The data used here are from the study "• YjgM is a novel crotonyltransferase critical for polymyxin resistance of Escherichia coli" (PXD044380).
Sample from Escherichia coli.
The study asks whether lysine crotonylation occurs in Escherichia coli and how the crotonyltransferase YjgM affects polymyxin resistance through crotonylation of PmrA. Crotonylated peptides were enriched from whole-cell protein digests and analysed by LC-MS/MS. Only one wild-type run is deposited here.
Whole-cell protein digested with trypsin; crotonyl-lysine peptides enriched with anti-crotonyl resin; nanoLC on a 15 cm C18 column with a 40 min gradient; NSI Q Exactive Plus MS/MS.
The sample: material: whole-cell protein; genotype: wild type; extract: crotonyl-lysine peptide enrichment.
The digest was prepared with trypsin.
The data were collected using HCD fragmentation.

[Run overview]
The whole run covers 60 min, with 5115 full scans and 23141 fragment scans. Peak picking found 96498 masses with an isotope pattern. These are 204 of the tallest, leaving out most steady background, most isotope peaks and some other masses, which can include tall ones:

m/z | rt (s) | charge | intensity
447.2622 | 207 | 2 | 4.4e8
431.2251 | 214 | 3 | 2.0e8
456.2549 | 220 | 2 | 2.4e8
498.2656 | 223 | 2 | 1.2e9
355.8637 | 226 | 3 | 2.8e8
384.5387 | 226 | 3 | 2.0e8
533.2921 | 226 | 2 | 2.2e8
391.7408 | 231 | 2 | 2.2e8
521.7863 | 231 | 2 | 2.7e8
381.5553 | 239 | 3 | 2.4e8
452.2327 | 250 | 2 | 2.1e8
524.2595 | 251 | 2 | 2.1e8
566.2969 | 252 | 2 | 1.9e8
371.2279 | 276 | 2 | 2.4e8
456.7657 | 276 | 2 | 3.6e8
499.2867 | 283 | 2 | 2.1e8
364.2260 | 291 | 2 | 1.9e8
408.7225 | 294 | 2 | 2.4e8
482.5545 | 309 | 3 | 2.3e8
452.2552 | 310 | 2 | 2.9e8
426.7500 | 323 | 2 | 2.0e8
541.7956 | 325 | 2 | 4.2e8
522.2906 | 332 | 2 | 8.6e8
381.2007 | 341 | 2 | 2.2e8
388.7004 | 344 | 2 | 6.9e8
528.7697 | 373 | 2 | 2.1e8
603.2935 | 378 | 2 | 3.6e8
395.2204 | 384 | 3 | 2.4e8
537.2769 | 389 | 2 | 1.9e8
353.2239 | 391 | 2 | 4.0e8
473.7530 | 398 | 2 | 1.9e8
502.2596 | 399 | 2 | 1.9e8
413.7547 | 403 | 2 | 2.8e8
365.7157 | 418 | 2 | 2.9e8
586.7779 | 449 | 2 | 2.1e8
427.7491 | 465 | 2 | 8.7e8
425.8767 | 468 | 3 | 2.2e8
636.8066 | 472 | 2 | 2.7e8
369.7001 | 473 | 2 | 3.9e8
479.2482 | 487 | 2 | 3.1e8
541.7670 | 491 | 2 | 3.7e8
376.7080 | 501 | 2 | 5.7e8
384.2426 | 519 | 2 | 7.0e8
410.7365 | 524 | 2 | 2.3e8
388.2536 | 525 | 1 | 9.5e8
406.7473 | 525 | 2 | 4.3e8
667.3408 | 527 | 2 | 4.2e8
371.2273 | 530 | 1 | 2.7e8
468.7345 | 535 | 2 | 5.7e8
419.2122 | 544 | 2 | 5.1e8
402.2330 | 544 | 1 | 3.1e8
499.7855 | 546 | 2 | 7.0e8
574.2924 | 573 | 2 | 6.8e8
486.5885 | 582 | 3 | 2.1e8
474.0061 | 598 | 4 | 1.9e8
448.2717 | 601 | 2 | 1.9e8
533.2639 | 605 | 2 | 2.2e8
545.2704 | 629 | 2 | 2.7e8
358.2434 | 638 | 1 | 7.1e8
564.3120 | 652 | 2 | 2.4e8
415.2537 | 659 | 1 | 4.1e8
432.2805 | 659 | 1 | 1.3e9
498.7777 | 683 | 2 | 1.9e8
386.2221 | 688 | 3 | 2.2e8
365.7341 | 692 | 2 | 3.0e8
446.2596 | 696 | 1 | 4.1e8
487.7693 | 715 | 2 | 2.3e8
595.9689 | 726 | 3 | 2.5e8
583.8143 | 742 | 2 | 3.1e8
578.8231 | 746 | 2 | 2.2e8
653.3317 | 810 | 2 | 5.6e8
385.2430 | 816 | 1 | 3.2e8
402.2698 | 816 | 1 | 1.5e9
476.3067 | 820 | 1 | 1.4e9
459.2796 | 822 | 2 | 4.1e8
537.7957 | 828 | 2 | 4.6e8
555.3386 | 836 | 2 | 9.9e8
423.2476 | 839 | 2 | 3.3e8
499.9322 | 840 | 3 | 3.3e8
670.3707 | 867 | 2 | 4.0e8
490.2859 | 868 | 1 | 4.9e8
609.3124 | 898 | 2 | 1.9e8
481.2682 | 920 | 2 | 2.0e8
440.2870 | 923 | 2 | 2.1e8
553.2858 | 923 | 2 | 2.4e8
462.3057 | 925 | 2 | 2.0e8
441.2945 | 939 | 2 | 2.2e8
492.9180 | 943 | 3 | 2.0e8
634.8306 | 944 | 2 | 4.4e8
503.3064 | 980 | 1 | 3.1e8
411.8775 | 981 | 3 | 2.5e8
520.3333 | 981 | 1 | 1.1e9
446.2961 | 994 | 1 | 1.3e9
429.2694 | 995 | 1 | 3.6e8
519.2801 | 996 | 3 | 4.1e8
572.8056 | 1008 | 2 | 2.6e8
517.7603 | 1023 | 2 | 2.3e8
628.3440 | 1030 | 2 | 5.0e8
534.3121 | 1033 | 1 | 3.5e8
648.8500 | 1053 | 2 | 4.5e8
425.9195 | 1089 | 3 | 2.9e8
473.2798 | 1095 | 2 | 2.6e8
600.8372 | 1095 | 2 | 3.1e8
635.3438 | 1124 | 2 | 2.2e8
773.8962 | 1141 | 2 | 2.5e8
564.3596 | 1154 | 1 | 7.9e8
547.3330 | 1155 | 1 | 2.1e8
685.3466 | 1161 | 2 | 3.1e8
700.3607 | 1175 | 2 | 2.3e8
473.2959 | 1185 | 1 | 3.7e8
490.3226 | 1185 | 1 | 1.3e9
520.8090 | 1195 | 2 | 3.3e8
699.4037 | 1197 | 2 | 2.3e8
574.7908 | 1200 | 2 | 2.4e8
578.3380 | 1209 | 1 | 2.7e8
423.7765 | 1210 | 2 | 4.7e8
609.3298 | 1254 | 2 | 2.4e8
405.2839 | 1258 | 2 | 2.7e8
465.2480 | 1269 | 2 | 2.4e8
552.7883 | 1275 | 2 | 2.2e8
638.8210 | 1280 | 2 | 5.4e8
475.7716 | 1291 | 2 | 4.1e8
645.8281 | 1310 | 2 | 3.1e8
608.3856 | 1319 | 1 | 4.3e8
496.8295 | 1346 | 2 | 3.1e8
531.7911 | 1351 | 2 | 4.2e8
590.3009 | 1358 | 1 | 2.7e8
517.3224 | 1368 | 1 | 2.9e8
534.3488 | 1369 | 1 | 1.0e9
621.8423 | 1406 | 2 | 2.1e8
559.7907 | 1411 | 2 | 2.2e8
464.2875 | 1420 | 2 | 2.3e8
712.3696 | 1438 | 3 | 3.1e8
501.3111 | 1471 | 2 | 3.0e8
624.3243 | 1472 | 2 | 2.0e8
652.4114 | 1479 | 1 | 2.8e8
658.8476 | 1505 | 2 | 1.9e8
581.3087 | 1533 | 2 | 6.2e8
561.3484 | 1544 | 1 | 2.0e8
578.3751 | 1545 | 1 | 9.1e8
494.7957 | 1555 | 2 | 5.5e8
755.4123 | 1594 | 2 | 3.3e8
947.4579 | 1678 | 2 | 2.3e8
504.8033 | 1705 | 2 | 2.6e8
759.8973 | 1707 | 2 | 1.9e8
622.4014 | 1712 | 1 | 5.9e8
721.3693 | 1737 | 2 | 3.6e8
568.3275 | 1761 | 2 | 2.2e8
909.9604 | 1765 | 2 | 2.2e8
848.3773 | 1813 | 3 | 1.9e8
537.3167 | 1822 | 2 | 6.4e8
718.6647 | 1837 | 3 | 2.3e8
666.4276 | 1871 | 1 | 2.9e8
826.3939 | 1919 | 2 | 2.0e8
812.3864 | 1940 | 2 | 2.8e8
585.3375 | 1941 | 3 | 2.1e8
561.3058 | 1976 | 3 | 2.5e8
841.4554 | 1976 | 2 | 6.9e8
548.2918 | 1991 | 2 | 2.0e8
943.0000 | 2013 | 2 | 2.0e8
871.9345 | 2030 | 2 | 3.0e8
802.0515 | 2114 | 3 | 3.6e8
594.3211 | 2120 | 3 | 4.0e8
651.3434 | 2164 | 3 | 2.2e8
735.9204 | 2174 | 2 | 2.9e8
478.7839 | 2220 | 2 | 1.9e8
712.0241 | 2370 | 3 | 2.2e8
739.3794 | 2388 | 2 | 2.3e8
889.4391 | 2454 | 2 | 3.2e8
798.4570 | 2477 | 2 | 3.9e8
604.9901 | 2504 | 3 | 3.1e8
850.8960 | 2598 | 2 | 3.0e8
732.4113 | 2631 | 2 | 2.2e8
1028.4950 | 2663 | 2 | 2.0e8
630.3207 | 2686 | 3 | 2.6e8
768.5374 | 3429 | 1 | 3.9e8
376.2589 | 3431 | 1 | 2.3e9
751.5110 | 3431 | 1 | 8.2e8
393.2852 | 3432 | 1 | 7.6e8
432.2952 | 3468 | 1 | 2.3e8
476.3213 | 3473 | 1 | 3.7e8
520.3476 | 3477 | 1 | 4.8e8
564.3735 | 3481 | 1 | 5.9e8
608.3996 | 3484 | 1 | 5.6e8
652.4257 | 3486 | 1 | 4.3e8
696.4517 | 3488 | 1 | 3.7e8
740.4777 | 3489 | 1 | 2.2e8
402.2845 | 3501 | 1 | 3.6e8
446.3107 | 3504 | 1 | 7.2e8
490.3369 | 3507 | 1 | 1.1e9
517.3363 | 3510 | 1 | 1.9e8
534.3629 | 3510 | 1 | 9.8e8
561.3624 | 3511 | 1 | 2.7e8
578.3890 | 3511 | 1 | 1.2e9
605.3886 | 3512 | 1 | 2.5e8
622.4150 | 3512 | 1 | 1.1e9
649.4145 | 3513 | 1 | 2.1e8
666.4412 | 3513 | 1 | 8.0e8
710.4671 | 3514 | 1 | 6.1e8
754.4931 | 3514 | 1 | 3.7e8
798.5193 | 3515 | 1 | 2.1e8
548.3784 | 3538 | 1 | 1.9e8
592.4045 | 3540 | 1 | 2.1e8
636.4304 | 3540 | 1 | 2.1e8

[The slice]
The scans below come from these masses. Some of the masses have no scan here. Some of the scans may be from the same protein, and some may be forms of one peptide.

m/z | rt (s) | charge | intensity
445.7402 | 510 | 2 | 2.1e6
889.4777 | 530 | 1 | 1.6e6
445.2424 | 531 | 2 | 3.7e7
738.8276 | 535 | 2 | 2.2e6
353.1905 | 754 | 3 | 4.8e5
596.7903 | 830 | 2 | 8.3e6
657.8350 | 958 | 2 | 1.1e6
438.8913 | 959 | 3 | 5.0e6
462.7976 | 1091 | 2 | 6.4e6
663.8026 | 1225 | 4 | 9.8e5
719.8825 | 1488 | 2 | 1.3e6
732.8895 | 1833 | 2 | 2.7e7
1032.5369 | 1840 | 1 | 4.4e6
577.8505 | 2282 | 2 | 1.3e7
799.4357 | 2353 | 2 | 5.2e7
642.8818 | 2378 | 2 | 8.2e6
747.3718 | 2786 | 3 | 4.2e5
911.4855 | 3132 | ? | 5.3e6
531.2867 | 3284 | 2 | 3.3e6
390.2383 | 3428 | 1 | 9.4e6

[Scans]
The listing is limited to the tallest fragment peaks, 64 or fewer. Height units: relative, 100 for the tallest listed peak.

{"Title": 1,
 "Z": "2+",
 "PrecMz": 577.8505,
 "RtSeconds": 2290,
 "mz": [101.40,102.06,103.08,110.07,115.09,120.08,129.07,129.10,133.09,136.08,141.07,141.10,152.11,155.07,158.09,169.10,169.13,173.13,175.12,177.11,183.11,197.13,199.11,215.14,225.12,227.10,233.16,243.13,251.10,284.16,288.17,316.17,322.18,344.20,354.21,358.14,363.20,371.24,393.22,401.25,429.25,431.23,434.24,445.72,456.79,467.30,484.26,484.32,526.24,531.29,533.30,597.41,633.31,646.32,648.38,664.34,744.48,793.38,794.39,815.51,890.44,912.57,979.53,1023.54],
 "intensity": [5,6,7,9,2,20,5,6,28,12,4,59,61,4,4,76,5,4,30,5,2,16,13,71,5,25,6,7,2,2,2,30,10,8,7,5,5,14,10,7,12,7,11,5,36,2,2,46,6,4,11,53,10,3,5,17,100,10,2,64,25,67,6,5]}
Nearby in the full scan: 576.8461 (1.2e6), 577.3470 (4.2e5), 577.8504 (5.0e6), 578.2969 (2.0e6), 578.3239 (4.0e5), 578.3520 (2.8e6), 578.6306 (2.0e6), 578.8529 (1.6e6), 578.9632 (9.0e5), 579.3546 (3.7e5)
Proposed peptides:
- ELPAFIIK[Crotonyl]R (very high)
Source protein: UDP-galactopyranose mutase (glf, P37747)
Labelled peaks: 102.06: a1, 120.08: immonium F, 141.10: internal PA-CO, 158.09: y1-NH3, 169.10: internal PA, 175.12: y1, 215.14: a2, 225.12: b2-H2O, 243.13: b2, 316.17: internal PAF, 322.18: b3-H2O, 354.21: y2-NH3, 371.24: y2, 393.22: b4-H2O, 429.25: internal LPAF, 456.79: y7 2+, 467.30: y3-NH3, 484.32: y3, 597.41: y4, 744.48: y5, 815.51: y6, 912.57: y7

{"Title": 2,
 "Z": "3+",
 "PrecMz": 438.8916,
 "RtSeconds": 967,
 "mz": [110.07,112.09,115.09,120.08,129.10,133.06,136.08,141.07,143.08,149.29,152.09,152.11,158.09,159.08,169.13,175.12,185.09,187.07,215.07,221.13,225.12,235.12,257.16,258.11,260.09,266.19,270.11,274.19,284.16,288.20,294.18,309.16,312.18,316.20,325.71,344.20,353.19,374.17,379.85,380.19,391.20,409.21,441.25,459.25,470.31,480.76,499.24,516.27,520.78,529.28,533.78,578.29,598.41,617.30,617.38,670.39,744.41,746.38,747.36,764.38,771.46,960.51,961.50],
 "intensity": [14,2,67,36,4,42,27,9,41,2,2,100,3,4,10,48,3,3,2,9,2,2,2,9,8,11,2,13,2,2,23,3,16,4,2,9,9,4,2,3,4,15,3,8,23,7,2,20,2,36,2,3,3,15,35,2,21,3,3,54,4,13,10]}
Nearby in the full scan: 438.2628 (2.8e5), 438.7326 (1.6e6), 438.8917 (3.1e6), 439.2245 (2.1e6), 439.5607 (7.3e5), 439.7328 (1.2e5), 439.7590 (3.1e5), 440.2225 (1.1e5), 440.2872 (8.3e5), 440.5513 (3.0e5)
Proposed peptides:
- AADPK[Crotonyl]FTGFHR (very high)
Source protein: Iron uptake system component EfeO (efeO, Q8XAS6)
Labelled peaks: 110.07: immonium H, 112.09: immonium R-NH3, 115.09: a2, 120.08: immonium F, 141.07: internal TG-H2O, 143.08: b2, 158.09: y1-NH3, 159.08: internal TG, 175.12: y1, 187.07: internal AD, 258.11: b3, 266.19: internal PK[Crotonyl]-CO, 294.18: internal PK[Crotonyl], 309.16: y5 2+, 312.18: y2, 316.20: internal K[Crotonyl]F-CO, 344.20: internal K[Crotonyl]F, 353.19: y8 3+, 391.20: b7-H2O 2+, 409.21: internal DPK[Crotonyl], 441.25: internal PK[Crotonyl]F, 459.25: y3, 480.76: y7 2+, 499.24: y4-NH3, 516.27: y4, 529.28: y8 2+, 578.29: y9-NH3 2+, 746.38: y6-H2O, 747.36: y6-NH3, 764.38: y6, 960.51: y7

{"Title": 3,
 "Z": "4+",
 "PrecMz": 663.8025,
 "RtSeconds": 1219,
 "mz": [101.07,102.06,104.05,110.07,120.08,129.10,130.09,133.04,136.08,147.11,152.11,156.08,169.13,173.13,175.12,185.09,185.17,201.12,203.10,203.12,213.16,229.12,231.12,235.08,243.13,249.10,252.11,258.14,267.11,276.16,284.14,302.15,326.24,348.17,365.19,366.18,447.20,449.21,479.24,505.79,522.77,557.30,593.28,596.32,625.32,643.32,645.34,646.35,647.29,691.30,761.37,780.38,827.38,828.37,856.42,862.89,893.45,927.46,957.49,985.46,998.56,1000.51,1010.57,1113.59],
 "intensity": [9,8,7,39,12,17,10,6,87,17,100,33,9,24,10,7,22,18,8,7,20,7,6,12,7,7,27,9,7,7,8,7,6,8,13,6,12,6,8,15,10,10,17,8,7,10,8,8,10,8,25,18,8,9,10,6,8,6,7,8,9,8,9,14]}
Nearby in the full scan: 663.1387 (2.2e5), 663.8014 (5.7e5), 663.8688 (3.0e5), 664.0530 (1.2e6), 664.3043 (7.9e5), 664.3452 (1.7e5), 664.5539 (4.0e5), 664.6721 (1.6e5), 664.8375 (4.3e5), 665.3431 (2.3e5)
Proposed peptides:
- NHIGGNAYTEDC[Carbamidomethyl]EGIQIHK[Crotonyl]YGAH (high)
Source protein: UDP-galactopyranose mutase (glf, P37747)
Labelled peaks: 101.07: immonium Q, 102.06: immonium E, 110.07: immonium H, 133.04: immonium C(cam), 136.08: immonium Y, 156.08: y1, 231.12: b5-H2O 2+, 235.08: b2-NH3, 252.11: b2, 284.14: y3, 348.17: b3-NH3, 365.19: b3, 447.20: y4, 593.28: b6, 596.32: y10 2+, 643.32: y5, 647.29: b7-NH3, 780.38: y6, 827.38: b8, 862.89: y14 2+

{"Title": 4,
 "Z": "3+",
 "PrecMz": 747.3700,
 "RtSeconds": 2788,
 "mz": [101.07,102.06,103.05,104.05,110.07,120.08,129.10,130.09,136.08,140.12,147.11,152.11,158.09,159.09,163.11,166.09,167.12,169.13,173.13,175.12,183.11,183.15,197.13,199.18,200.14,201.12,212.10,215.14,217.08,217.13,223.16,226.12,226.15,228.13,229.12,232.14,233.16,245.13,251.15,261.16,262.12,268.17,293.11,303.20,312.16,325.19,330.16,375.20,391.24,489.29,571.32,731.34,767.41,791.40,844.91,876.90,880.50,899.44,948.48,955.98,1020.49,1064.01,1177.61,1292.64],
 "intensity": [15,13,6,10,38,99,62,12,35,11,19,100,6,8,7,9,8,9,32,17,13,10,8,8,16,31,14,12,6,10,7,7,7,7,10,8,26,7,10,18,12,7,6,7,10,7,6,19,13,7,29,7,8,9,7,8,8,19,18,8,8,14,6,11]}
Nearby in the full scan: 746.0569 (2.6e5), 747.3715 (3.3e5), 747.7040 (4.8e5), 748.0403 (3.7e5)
Proposed peptides:
- LFNLPFNMNTFHQM[Oxidation]WGVK (low)
- LFNLPFNM[Oxidation]NTFHQMWGVK (low)
The site of the modification is ambiguous.
Source protein: UDP-galactopyranose mutase (glf, P37747)
Labelled peaks (first sequence): 101.07: immonium Q, 104.05: immonium M, 110.07: immonium H, 120.08: immonium F, 129.10: y1-H2O, 130.09: y1-NH3, 147.11: y1, 152.11: y3 2+, 159.09: immonium W, 233.16: a2, 261.16: b2, 303.20: y3, 325.19: internal NLP, 375.20: b3, 489.29: y4, 844.91: y14-CH4SO 2+, 876.90: y14 2+, 1064.01: y17 2+

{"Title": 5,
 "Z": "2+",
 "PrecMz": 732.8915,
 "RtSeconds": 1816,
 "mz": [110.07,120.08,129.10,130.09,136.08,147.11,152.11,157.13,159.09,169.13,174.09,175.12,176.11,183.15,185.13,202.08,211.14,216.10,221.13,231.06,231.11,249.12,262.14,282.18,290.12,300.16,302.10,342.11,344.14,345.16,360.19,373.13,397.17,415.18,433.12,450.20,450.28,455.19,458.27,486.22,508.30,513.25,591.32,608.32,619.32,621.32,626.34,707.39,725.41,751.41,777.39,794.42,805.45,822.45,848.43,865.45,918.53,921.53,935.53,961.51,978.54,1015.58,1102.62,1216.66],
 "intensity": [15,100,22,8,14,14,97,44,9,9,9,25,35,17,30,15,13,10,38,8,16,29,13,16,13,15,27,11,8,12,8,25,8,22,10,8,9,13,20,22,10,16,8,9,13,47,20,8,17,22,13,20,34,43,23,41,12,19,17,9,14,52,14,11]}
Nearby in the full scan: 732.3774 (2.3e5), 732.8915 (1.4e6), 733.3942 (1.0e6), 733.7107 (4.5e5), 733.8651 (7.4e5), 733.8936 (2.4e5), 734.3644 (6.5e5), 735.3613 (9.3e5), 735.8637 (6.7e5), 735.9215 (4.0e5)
Proposed peptides:
- FTNSPLAIYK[Crotonyl]DK (very high)
Source protein: UDP-galactopyranose mutase (glf, P37747)
Labelled peaks: 120.08: immonium F, 129.10: y1-H2O, 130.09: y1-NH3, 136.08: immonium Y, 147.11: y1, 221.13: a2, 231.11: b2-H2O, 249.12: b2, 262.14: y2, 282.18: internal PLA, 345.16: b3-H2O, 450.20: b4, 508.30: y8 2+, 621.32: y4, 805.45: y6, 918.53: y7, 1015.58: y8, 1102.62: y9, 1216.66: y10

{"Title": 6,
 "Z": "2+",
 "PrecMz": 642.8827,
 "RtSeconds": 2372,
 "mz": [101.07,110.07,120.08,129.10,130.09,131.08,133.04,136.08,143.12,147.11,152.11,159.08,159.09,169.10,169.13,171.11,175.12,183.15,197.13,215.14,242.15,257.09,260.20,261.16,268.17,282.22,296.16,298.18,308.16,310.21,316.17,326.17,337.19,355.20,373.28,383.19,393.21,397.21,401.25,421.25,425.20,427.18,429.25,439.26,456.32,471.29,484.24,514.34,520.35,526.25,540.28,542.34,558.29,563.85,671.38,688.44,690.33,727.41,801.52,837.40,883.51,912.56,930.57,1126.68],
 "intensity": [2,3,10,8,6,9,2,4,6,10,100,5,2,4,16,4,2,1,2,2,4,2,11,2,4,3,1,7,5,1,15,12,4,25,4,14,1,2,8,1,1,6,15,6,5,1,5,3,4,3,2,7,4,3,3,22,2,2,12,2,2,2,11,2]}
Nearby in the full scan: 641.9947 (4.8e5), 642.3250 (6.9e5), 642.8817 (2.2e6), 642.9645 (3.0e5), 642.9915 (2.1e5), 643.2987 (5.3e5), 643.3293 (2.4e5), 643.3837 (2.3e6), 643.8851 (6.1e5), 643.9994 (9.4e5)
Proposed peptides:
- SAK[Crotonyl]ELPAFIIK (very high)
Source protein: UDP-galactopyranose mutase (glf, P37747)
Labelled peaks: 120.08: immonium F, 129.10: y1-H2O, 130.09: y1-NH3, 131.08: a2, 147.11: y1, 159.08: b2, 260.20: y2, 316.17: internal PAF, 337.19: b3-H2O, 355.20: b3, 373.28: y3, 397.21: internal AK[Crotonyl]E, 421.25: internal K[Crotonyl]EL-H2O, 429.25: internal LPAF, 439.26: internal K[Crotonyl]EL, 484.24: b4, 520.35: y4, 542.34: internal PAFII, 563.85: y9 2+, 688.44: y6, 801.52: y7, 912.56: y8-H2O, 930.57: y8, 1126.68: y9

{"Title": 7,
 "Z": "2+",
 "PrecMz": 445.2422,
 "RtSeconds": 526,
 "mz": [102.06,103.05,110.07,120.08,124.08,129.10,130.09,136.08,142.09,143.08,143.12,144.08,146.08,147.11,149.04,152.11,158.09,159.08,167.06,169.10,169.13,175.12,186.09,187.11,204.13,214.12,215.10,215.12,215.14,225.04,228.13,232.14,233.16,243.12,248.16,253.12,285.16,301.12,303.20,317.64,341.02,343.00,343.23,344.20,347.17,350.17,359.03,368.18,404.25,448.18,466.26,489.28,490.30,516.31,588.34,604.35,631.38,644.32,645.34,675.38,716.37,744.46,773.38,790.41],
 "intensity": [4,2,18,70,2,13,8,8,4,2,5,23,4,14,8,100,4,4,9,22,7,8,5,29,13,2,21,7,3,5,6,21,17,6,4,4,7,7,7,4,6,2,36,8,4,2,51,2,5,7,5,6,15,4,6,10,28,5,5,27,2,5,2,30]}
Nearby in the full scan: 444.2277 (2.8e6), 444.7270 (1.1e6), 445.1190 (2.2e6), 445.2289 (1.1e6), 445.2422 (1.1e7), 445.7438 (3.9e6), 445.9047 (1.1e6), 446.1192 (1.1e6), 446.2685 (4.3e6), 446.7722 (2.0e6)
Proposed peptides:
- VDANFK[Crotonyl]K (very high)
Source protein: Iron uptake system component EfeO (efeO, Q8XAS6)
Labelled peaks: 120.08: immonium F, 129.10: y1-H2O, 130.09: y1-NH3, 147.11: y1, 187.11: a2, 215.10: b2, 301.12: internal DAN, 343.23: y2, 448.18: internal DANF, 490.30: y3, 604.35: y4, 675.38: y5, 773.38: y6-NH3, 790.41: y6

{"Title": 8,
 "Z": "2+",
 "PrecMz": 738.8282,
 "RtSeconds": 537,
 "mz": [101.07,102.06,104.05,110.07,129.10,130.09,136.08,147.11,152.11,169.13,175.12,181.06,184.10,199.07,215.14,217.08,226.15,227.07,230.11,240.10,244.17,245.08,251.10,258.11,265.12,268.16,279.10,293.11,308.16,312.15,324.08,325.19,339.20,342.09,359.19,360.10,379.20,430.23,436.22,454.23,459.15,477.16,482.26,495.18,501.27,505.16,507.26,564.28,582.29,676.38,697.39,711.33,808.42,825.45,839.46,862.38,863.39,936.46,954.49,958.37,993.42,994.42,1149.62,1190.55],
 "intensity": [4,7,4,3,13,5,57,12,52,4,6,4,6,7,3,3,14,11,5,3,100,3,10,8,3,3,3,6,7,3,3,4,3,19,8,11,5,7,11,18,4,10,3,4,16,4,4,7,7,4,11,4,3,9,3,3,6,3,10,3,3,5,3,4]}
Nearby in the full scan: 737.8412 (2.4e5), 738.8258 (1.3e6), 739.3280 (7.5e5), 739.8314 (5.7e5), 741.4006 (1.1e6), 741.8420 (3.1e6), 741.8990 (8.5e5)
Proposed peptides:
- EDDYEQK[Crotonyl]AADPK (very high)
Source protein: Iron uptake system component EfeO (efeO, Q8XAS6)
Labelled peaks: 101.07: immonium Q, 102.06: a1, 129.10: y1-H2O, 130.09: y1-NH3, 136.08: immonium Y, 147.11: y1, 217.08: a2, 226.15: y2-H2O, 227.07: b2-H2O, 230.11: internal EQ-CO, 240.10: internal EQ-H2O, 244.17: y2, 245.08: b2, 251.10: internal DY-CO, 258.11: internal EQ, 265.12: internal YE-CO, 268.16: internal K[Crotonyl]A, 279.10: internal DY, 293.11: internal YE, 325.19: internal QK[Crotonyl], 339.20: internal K[Crotonyl]AA, 342.09: b3-H2O, 359.19: y3, 360.10: b3, 430.23: y4, 436.22: internal EQK[Crotonyl]-H2O, 454.23: internal EQK[Crotonyl], 501.27: y5, 505.16: b4-H2O, 697.39: y6, 808.42: y7-NH3, 825.45: y7, 954.49: y8, 958.37: b7-H2O

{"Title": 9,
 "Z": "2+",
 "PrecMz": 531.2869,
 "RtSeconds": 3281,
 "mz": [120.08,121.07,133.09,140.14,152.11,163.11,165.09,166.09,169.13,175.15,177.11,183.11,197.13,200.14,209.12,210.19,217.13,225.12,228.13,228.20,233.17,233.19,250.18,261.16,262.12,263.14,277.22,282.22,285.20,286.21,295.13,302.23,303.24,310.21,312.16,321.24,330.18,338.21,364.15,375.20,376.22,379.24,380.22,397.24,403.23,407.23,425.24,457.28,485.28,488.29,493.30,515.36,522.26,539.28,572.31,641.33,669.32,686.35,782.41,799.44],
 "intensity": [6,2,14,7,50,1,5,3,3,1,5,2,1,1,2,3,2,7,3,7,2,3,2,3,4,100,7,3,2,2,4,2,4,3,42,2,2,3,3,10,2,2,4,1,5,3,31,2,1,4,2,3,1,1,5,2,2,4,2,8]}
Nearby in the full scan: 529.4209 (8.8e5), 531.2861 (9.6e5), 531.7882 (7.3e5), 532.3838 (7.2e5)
Proposed peptides:
- DK[Crotonyl]LFNLPF (high)
Source protein: UDP-galactopyranose mutase (glf, P37747)
Labelled peaks: 120.08: immonium F, 166.09: y1, 200.14: internal NL-CO, 228.13: internal NL, 233.17: internal LF-CO, 261.16: internal LF, 262.12: internal FN, 263.14: y2, 282.22: internal K[Crotonyl]L-CO, 295.13: b2-NH3, 310.21: internal K[Crotonyl]L, 312.16: b2, 375.20: internal LFN, 397.24: a3, 407.23: b3-H2O, 425.24: b3, 457.28: internal K[Crotonyl]LF, 488.29: internal LFNL, 572.31: b4, 669.32: b5-NH3, 686.35: b5, 782.41: b6-NH3, 799.44: b6

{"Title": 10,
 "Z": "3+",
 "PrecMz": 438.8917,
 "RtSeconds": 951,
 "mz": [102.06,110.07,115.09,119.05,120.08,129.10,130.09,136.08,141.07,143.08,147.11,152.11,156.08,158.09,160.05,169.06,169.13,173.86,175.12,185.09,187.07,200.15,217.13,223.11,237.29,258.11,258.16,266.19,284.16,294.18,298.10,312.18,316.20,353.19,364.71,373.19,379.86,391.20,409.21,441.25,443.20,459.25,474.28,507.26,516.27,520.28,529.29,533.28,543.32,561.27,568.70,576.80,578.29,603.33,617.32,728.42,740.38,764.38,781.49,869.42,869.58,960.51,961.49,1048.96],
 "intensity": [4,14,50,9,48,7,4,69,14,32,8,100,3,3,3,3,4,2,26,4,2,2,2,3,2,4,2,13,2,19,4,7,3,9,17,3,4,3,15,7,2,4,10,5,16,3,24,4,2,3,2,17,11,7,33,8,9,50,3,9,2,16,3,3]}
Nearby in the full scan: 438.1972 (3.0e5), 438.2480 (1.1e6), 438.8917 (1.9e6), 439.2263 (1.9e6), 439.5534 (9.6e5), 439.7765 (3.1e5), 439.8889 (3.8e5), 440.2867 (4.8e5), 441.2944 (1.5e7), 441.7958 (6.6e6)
Same precursor as scan 2 and at about the same time. Shared peaks include scan 2's y1, y2, y3, y4, y6, y7, y8 2+ and y8 3+.
Proposed peptides:
- AADPK[Crotonyl]FTGFHR (very high)
Source protein: Iron uptake system component EfeO (efeO, Q8XAS6)
Labelled peaks: 110.07: immonium H, 115.09: a2, 120.08: immonium F, 143.08: b2, 158.09: y1-NH3, 175.12: y1, 187.07: internal AD, 258.11: b3, 266.19: internal PK[Crotonyl]-CO, 294.18: internal PK[Crotonyl], 312.18: y2, 353.19: y8 3+, 391.20: b7-H2O 2+, 409.21: internal DPK[Crotonyl], 441.25: internal PK[Crotonyl]F, 443.20: internal TGFH, 459.25: y3, 516.27: y4, 520.28: y8-H2O 2+, 529.29: y8 2+, 617.32: y5, 764.38: y6, 960.51: y7

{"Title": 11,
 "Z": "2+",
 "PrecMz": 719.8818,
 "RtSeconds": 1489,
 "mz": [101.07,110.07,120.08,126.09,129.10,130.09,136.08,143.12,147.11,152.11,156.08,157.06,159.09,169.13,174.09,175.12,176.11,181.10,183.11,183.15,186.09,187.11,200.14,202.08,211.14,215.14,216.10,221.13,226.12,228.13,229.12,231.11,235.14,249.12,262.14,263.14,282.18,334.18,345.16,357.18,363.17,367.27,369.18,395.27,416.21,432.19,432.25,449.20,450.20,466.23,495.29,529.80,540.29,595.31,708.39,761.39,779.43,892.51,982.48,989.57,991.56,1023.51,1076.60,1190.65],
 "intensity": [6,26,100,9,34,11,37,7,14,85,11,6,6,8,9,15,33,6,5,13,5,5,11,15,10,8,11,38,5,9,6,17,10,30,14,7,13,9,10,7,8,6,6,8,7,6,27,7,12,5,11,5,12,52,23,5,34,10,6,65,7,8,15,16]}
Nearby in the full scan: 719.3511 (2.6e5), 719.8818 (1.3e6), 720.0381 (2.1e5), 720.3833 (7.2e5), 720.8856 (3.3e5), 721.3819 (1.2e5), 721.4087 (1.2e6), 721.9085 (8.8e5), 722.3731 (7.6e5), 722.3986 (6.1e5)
Compared with scan 5, the neutral mass is about 26.02 Da lighter. Recurring here: that scan's b2, b4, y1 and y2. Shifted by that mass, divided by the ion's charge: that scan's y4 to 595.31, y6 to 779.43, y7 to 892.51, y8 to 989.57, y8 2+ to 495.29.
Proposed peptides:
- FTNSPLAIYK[Acetyl]DK (high)
Source protein: UDP-galactopyranose mutase (glf, P37747)
Labelled peaks: 120.08: immonium F, 126.09: immonium K(ac)-NH3, 129.10: y1-H2O, 130.09: y1-NH3, 136.08: immonium Y, 143.12: immonium K(ac), 147.11: y1, 174.09: internal NS-CO, 183.15: internal PL-CO, 202.08: internal NS, 211.14: internal PL, 216.10: internal TN, 221.13: a2, 231.11: b2-H2O, 249.12: b2, 262.14: y2, 282.18: internal PLA, 334.18: internal YK[Acetyl], 345.16: b3-H2O, 363.17: b3, 395.27: internal PLAI, 432.19: b4-H2O, 432.25: y3, 449.20: internal YK[Acetyl]D, 450.20: b4, 495.29: y8 2+, 529.80: y9-H2O 2+, 595.31: y4, 708.39: y5, 779.43: y6, 892.51: y7, 989.57: y8, 1076.60: y9, 1190.65: y10

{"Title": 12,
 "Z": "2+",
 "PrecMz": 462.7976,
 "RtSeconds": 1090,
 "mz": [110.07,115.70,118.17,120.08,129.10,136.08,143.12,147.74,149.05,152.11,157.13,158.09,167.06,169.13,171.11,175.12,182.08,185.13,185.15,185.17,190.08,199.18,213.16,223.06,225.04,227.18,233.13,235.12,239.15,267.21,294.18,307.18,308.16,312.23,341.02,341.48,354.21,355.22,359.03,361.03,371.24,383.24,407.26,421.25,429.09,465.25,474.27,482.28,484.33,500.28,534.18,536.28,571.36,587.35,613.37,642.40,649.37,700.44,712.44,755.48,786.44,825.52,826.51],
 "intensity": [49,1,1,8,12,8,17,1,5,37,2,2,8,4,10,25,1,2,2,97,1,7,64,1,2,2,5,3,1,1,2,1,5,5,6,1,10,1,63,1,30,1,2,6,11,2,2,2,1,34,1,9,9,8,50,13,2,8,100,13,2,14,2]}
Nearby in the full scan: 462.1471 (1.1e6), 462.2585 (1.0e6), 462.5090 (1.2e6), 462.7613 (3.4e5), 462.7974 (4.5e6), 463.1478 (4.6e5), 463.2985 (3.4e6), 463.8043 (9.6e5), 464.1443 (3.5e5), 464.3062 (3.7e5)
Proposed peptides:
- VLVIEK[Crotonyl]R (very high)
Source protein: UDP-galactopyranose mutase (glf, P37747)
Labelled peaks: 158.09: y1-NH3, 175.12: y1, 185.17: a2, 213.16: b2, 307.18: y4 2+, 312.23: b3, 354.21: y2-NH3, 371.24: y2, 482.28: y3-H2O, 500.28: y3, 613.37: y4, 712.44: y5, 825.52: y6

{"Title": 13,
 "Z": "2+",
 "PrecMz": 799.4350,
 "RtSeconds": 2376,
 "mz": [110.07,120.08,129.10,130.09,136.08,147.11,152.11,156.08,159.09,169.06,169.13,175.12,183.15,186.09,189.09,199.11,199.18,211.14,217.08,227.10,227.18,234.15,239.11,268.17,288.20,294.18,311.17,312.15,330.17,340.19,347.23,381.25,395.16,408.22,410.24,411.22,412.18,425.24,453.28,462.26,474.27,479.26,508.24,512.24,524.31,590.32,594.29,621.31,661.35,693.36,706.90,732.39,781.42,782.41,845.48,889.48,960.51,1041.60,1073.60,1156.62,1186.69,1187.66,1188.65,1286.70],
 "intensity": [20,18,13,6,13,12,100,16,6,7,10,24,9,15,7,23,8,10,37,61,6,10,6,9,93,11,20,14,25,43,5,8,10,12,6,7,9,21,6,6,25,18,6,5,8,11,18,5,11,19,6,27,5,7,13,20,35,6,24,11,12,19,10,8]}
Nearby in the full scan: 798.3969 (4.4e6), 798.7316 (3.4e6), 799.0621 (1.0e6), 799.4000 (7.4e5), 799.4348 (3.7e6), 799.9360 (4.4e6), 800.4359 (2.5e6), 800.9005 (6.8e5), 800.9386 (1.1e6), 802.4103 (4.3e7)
Proposed peptides:
- ANPELLAK[Crotonyl]VDANFK (very high)
Source protein: Iron uptake system component EfeO (efeO, Q8XAS6)
Labelled peaks: 120.08: immonium F, 129.10: y1-H2O, 130.09: y1-NH3, 147.11: y1, 169.06: b2-NH3, 186.09: b2, 294.18: y2, 340.19: internal PEL, 381.25: internal LAK[Crotonyl], 395.16: b4-NH3, 408.22: y3, 411.22: internal K[Crotonyl]VD, 412.18: b4, 479.26: y4, 508.24: b5-NH3, 524.31: internal PELLA, 594.29: y5, 693.36: y6, 706.90: y12 2+, 889.48: y7, 960.51: y8, 1073.60: y9, 1186.69: y10

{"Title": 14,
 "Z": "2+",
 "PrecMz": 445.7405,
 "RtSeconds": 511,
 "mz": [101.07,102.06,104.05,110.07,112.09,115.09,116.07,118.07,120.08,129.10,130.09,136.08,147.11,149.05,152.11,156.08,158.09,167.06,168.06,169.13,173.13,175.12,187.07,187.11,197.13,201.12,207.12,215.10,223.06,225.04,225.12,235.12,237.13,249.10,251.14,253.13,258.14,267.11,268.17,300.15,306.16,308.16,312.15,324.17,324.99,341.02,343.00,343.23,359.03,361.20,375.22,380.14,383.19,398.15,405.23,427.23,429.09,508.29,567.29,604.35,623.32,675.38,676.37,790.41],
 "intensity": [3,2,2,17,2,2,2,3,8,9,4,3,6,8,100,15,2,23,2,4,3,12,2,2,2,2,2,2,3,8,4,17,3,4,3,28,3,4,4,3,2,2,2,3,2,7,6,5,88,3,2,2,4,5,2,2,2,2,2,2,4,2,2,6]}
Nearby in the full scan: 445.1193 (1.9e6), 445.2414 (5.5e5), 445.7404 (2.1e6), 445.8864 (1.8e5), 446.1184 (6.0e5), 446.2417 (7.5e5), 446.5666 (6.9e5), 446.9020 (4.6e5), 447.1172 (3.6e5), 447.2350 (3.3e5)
Proposed peptides:
- VDANFK[Crotonyl]K with an M+1 precursor (low)
Source protein: Iron uptake system component EfeO (efeO, Q8XAS6), if the peptide is right
Labelled peaks: 120.08: immonium F, 129.10: y1-H2O, 130.09: y1-NH3, 147.11: y1, 187.11: a2, 215.10: b2, 258.14: a3, 343.23: y2, 604.35: y4, 675.38: y5, 790.41: y6

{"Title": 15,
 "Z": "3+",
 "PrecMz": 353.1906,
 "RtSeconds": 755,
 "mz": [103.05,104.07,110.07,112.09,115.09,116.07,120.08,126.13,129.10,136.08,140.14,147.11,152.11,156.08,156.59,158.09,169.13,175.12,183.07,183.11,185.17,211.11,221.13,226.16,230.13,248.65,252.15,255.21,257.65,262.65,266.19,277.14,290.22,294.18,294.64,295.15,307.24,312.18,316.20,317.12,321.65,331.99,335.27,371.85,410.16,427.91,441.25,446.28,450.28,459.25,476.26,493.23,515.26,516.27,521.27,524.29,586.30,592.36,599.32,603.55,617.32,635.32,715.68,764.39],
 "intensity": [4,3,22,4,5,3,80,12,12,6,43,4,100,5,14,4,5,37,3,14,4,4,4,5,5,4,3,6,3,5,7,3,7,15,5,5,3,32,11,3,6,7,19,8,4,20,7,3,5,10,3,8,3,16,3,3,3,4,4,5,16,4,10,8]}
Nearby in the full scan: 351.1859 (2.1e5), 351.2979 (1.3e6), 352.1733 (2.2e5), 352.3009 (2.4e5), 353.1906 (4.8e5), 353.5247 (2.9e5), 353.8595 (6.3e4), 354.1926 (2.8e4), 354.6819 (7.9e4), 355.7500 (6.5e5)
Relative to scan 2, this peptide measures about 257.10 Da lighter. Recurring here: scan 2's y1, y2, y3, y4 and y6.
Proposed peptides:
- PK[Crotonyl]FTGFHR (high)
Source protein: Iron uptake system component EfeO (efeO, Q8XAS6)
Labelled peaks: 110.07: immonium H, 112.09: immonium R-NH3, 120.08: immonium F, 156.59: y2 2+, 158.09: y1-NH3, 175.12: y1, 221.13: b3 2+, 230.13: y3 2+, 262.65: b4-H2O 2+, 266.19: a2, 294.18: b2, 295.15: y2-NH3, 312.18: y2, 441.25: b3, 459.25: y3, 516.27: y4, 524.29: b4-H2O, 599.32: b5, 617.32: y5, 764.39: y6

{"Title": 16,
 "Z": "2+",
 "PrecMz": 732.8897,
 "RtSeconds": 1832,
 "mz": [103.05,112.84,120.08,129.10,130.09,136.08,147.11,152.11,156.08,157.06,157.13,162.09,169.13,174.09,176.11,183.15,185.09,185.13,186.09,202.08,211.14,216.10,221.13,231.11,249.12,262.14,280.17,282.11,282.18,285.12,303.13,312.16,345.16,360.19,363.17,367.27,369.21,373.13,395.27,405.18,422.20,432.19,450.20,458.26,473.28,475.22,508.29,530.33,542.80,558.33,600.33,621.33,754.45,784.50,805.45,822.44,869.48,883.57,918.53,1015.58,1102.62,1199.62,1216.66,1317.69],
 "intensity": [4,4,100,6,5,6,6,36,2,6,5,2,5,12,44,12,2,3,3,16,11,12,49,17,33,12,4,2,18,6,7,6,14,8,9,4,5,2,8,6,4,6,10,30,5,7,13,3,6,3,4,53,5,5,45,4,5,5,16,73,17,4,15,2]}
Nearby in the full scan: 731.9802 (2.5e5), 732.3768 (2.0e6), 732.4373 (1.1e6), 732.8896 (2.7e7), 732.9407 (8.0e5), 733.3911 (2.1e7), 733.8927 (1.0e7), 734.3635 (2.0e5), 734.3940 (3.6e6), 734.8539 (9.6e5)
The same precursor as scan 5 and at about the same time. The peaks in common include that scan's y2, y4, y6, y7, y8, y8 2+, y9 and y10.
Proposed peptides:
- FTNSPLAIYK[Crotonyl]DK (very high)
Source protein: UDP-galactopyranose mutase (glf, P37747)
Labelled peaks: 120.08: immonium F, 129.10: y1-H2O, 130.09: y1-NH3, 136.08: immonium Y, 147.11: y1, 157.13: internal LA-CO, 174.09: internal NS-CO, 183.15: internal PL-CO, 185.09: internal SP, 185.13: internal LA, 202.08: internal NS, 211.14: internal PL, 216.10: internal TN, 221.13: a2, 231.11: b2-H2O, 249.12: b2, 262.14: y2, 282.18: internal PLA, 285.12: internal TNS-H2O, 303.13: internal TNS, 312.16: internal K[Crotonyl]D, 345.16: b3-H2O, 360.19: internal YK[Crotonyl], 363.17: b3, 369.21: internal SPLA, 395.27: internal PLAI, 422.20: a4, 432.19: b4-H2O, 450.20: b4, 458.26: y3, 473.28: internal IYK[Crotonyl], 475.22: internal YK[Crotonyl]D, 508.29: y8 2+, 542.80: y9-H2O 2+, 558.33: internal PLAIY, 600.33: y10-NH3 2+, 621.33: y4, 754.45: internal PLAIYK[Crotonyl], 805.45: y6, 918.53: y7, 1015.58: y8, 1102.62: y9, 1199.62: y10-NH3, 1216.66: y10, 1317.69: y11

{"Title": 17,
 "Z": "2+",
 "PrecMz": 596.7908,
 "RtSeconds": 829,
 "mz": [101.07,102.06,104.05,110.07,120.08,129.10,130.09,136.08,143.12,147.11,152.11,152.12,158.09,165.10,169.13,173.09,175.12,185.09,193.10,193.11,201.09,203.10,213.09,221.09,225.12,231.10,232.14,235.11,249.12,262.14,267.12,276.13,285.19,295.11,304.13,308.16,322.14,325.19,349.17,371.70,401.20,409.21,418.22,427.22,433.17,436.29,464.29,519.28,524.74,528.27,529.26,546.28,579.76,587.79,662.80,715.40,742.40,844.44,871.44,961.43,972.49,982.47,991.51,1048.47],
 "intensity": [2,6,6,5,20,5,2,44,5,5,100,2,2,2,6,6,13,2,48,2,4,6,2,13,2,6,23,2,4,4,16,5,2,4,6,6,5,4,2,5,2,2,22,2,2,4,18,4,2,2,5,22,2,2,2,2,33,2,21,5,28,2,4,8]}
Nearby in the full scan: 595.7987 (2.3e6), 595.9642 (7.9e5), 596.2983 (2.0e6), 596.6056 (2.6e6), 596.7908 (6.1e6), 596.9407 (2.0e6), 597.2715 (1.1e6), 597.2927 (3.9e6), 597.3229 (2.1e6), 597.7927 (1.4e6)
Proposed peptides:
- GYTEK[Crotonyl]QWGR (very high)
Source protein: UDP-galactopyranose mutase (glf, P37747)
Labelled peaks: 101.07: immonium Q, 102.06: immonium E, 136.08: immonium Y, 158.09: y1-NH3, 175.12: y1, 193.10: a2, 203.10: internal TE-CO, 213.09: internal TE-H2O, 221.09: b2, 231.10: internal TE, 232.14: y2, 304.13: b3-H2O, 322.14: b3, 325.19: internal K[Crotonyl]Q, 371.70: y5 2+, 401.20: y3-NH3, 418.22: y3, 427.22: y6-H2O 2+, 433.17: b4-H2O, 528.27: y4-H2O, 529.26: y4-NH3, 546.28: y4, 587.79: parent-H2O 2+, 742.40: y5, 871.44: y6, 972.49: y7

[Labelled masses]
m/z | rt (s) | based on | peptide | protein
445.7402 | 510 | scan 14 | VDANFK[Crotonyl]K with an M+1 precursor (only a guess) | efeO, if the peptide is right
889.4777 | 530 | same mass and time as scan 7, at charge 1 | VDANFK[Crotonyl]K | efeO
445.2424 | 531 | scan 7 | VDANFK[Crotonyl]K | efeO
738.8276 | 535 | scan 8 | EDDYEQK[Crotonyl]AADPK | efeO
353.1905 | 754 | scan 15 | PK[Crotonyl]FTGFHR | efeO
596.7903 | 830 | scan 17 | GYTEK[Crotonyl]QWGR | glf
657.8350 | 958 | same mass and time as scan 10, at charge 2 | AADPK[Crotonyl]FTGFHR | efeO
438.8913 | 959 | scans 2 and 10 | AADPK[Crotonyl]FTGFHR | efeO
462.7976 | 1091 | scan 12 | VLVIEK[Crotonyl]R | glf
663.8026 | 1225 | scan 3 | NHIGGNAYTEDC[Carbamidomethyl]EGIQIHK[Crotonyl]YGAH | glf
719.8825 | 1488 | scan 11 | FTNSPLAIYK[Acetyl]DK | glf
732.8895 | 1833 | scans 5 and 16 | FTNSPLAIYK[Crotonyl]DK | glf
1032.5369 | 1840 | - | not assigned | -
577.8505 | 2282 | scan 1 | ELPAFIIK[Crotonyl]R | glf
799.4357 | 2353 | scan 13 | ANPELLAK[Crotonyl]VDANFK | efeO
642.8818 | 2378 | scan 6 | SAK[Crotonyl]ELPAFIIK | glf
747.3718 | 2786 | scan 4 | LFNLPFNMNTFHQM[Oxidation]WGVK (site uncertain) | glf
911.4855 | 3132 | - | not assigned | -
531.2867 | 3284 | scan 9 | DK[Crotonyl]LFNLPF | glf
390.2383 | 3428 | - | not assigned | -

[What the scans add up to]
- Scans 1, 3, 4, 5, 6, 9, 11, 12, 16 and 17: 8 peptides of UDP-galactopyranose mutase (glf, P37747). These scans cover residues 27-56, 78-107 and 150-170 of its 367 residues.
- Scans 2, 7, 8, 10, 13 and 15: 5 peptides of Iron uptake system component EfeO (efeO, Q8XAS6). These scans cover residues 201-218 and 312-326 of its 375 residues. Scan 14 may belong here too.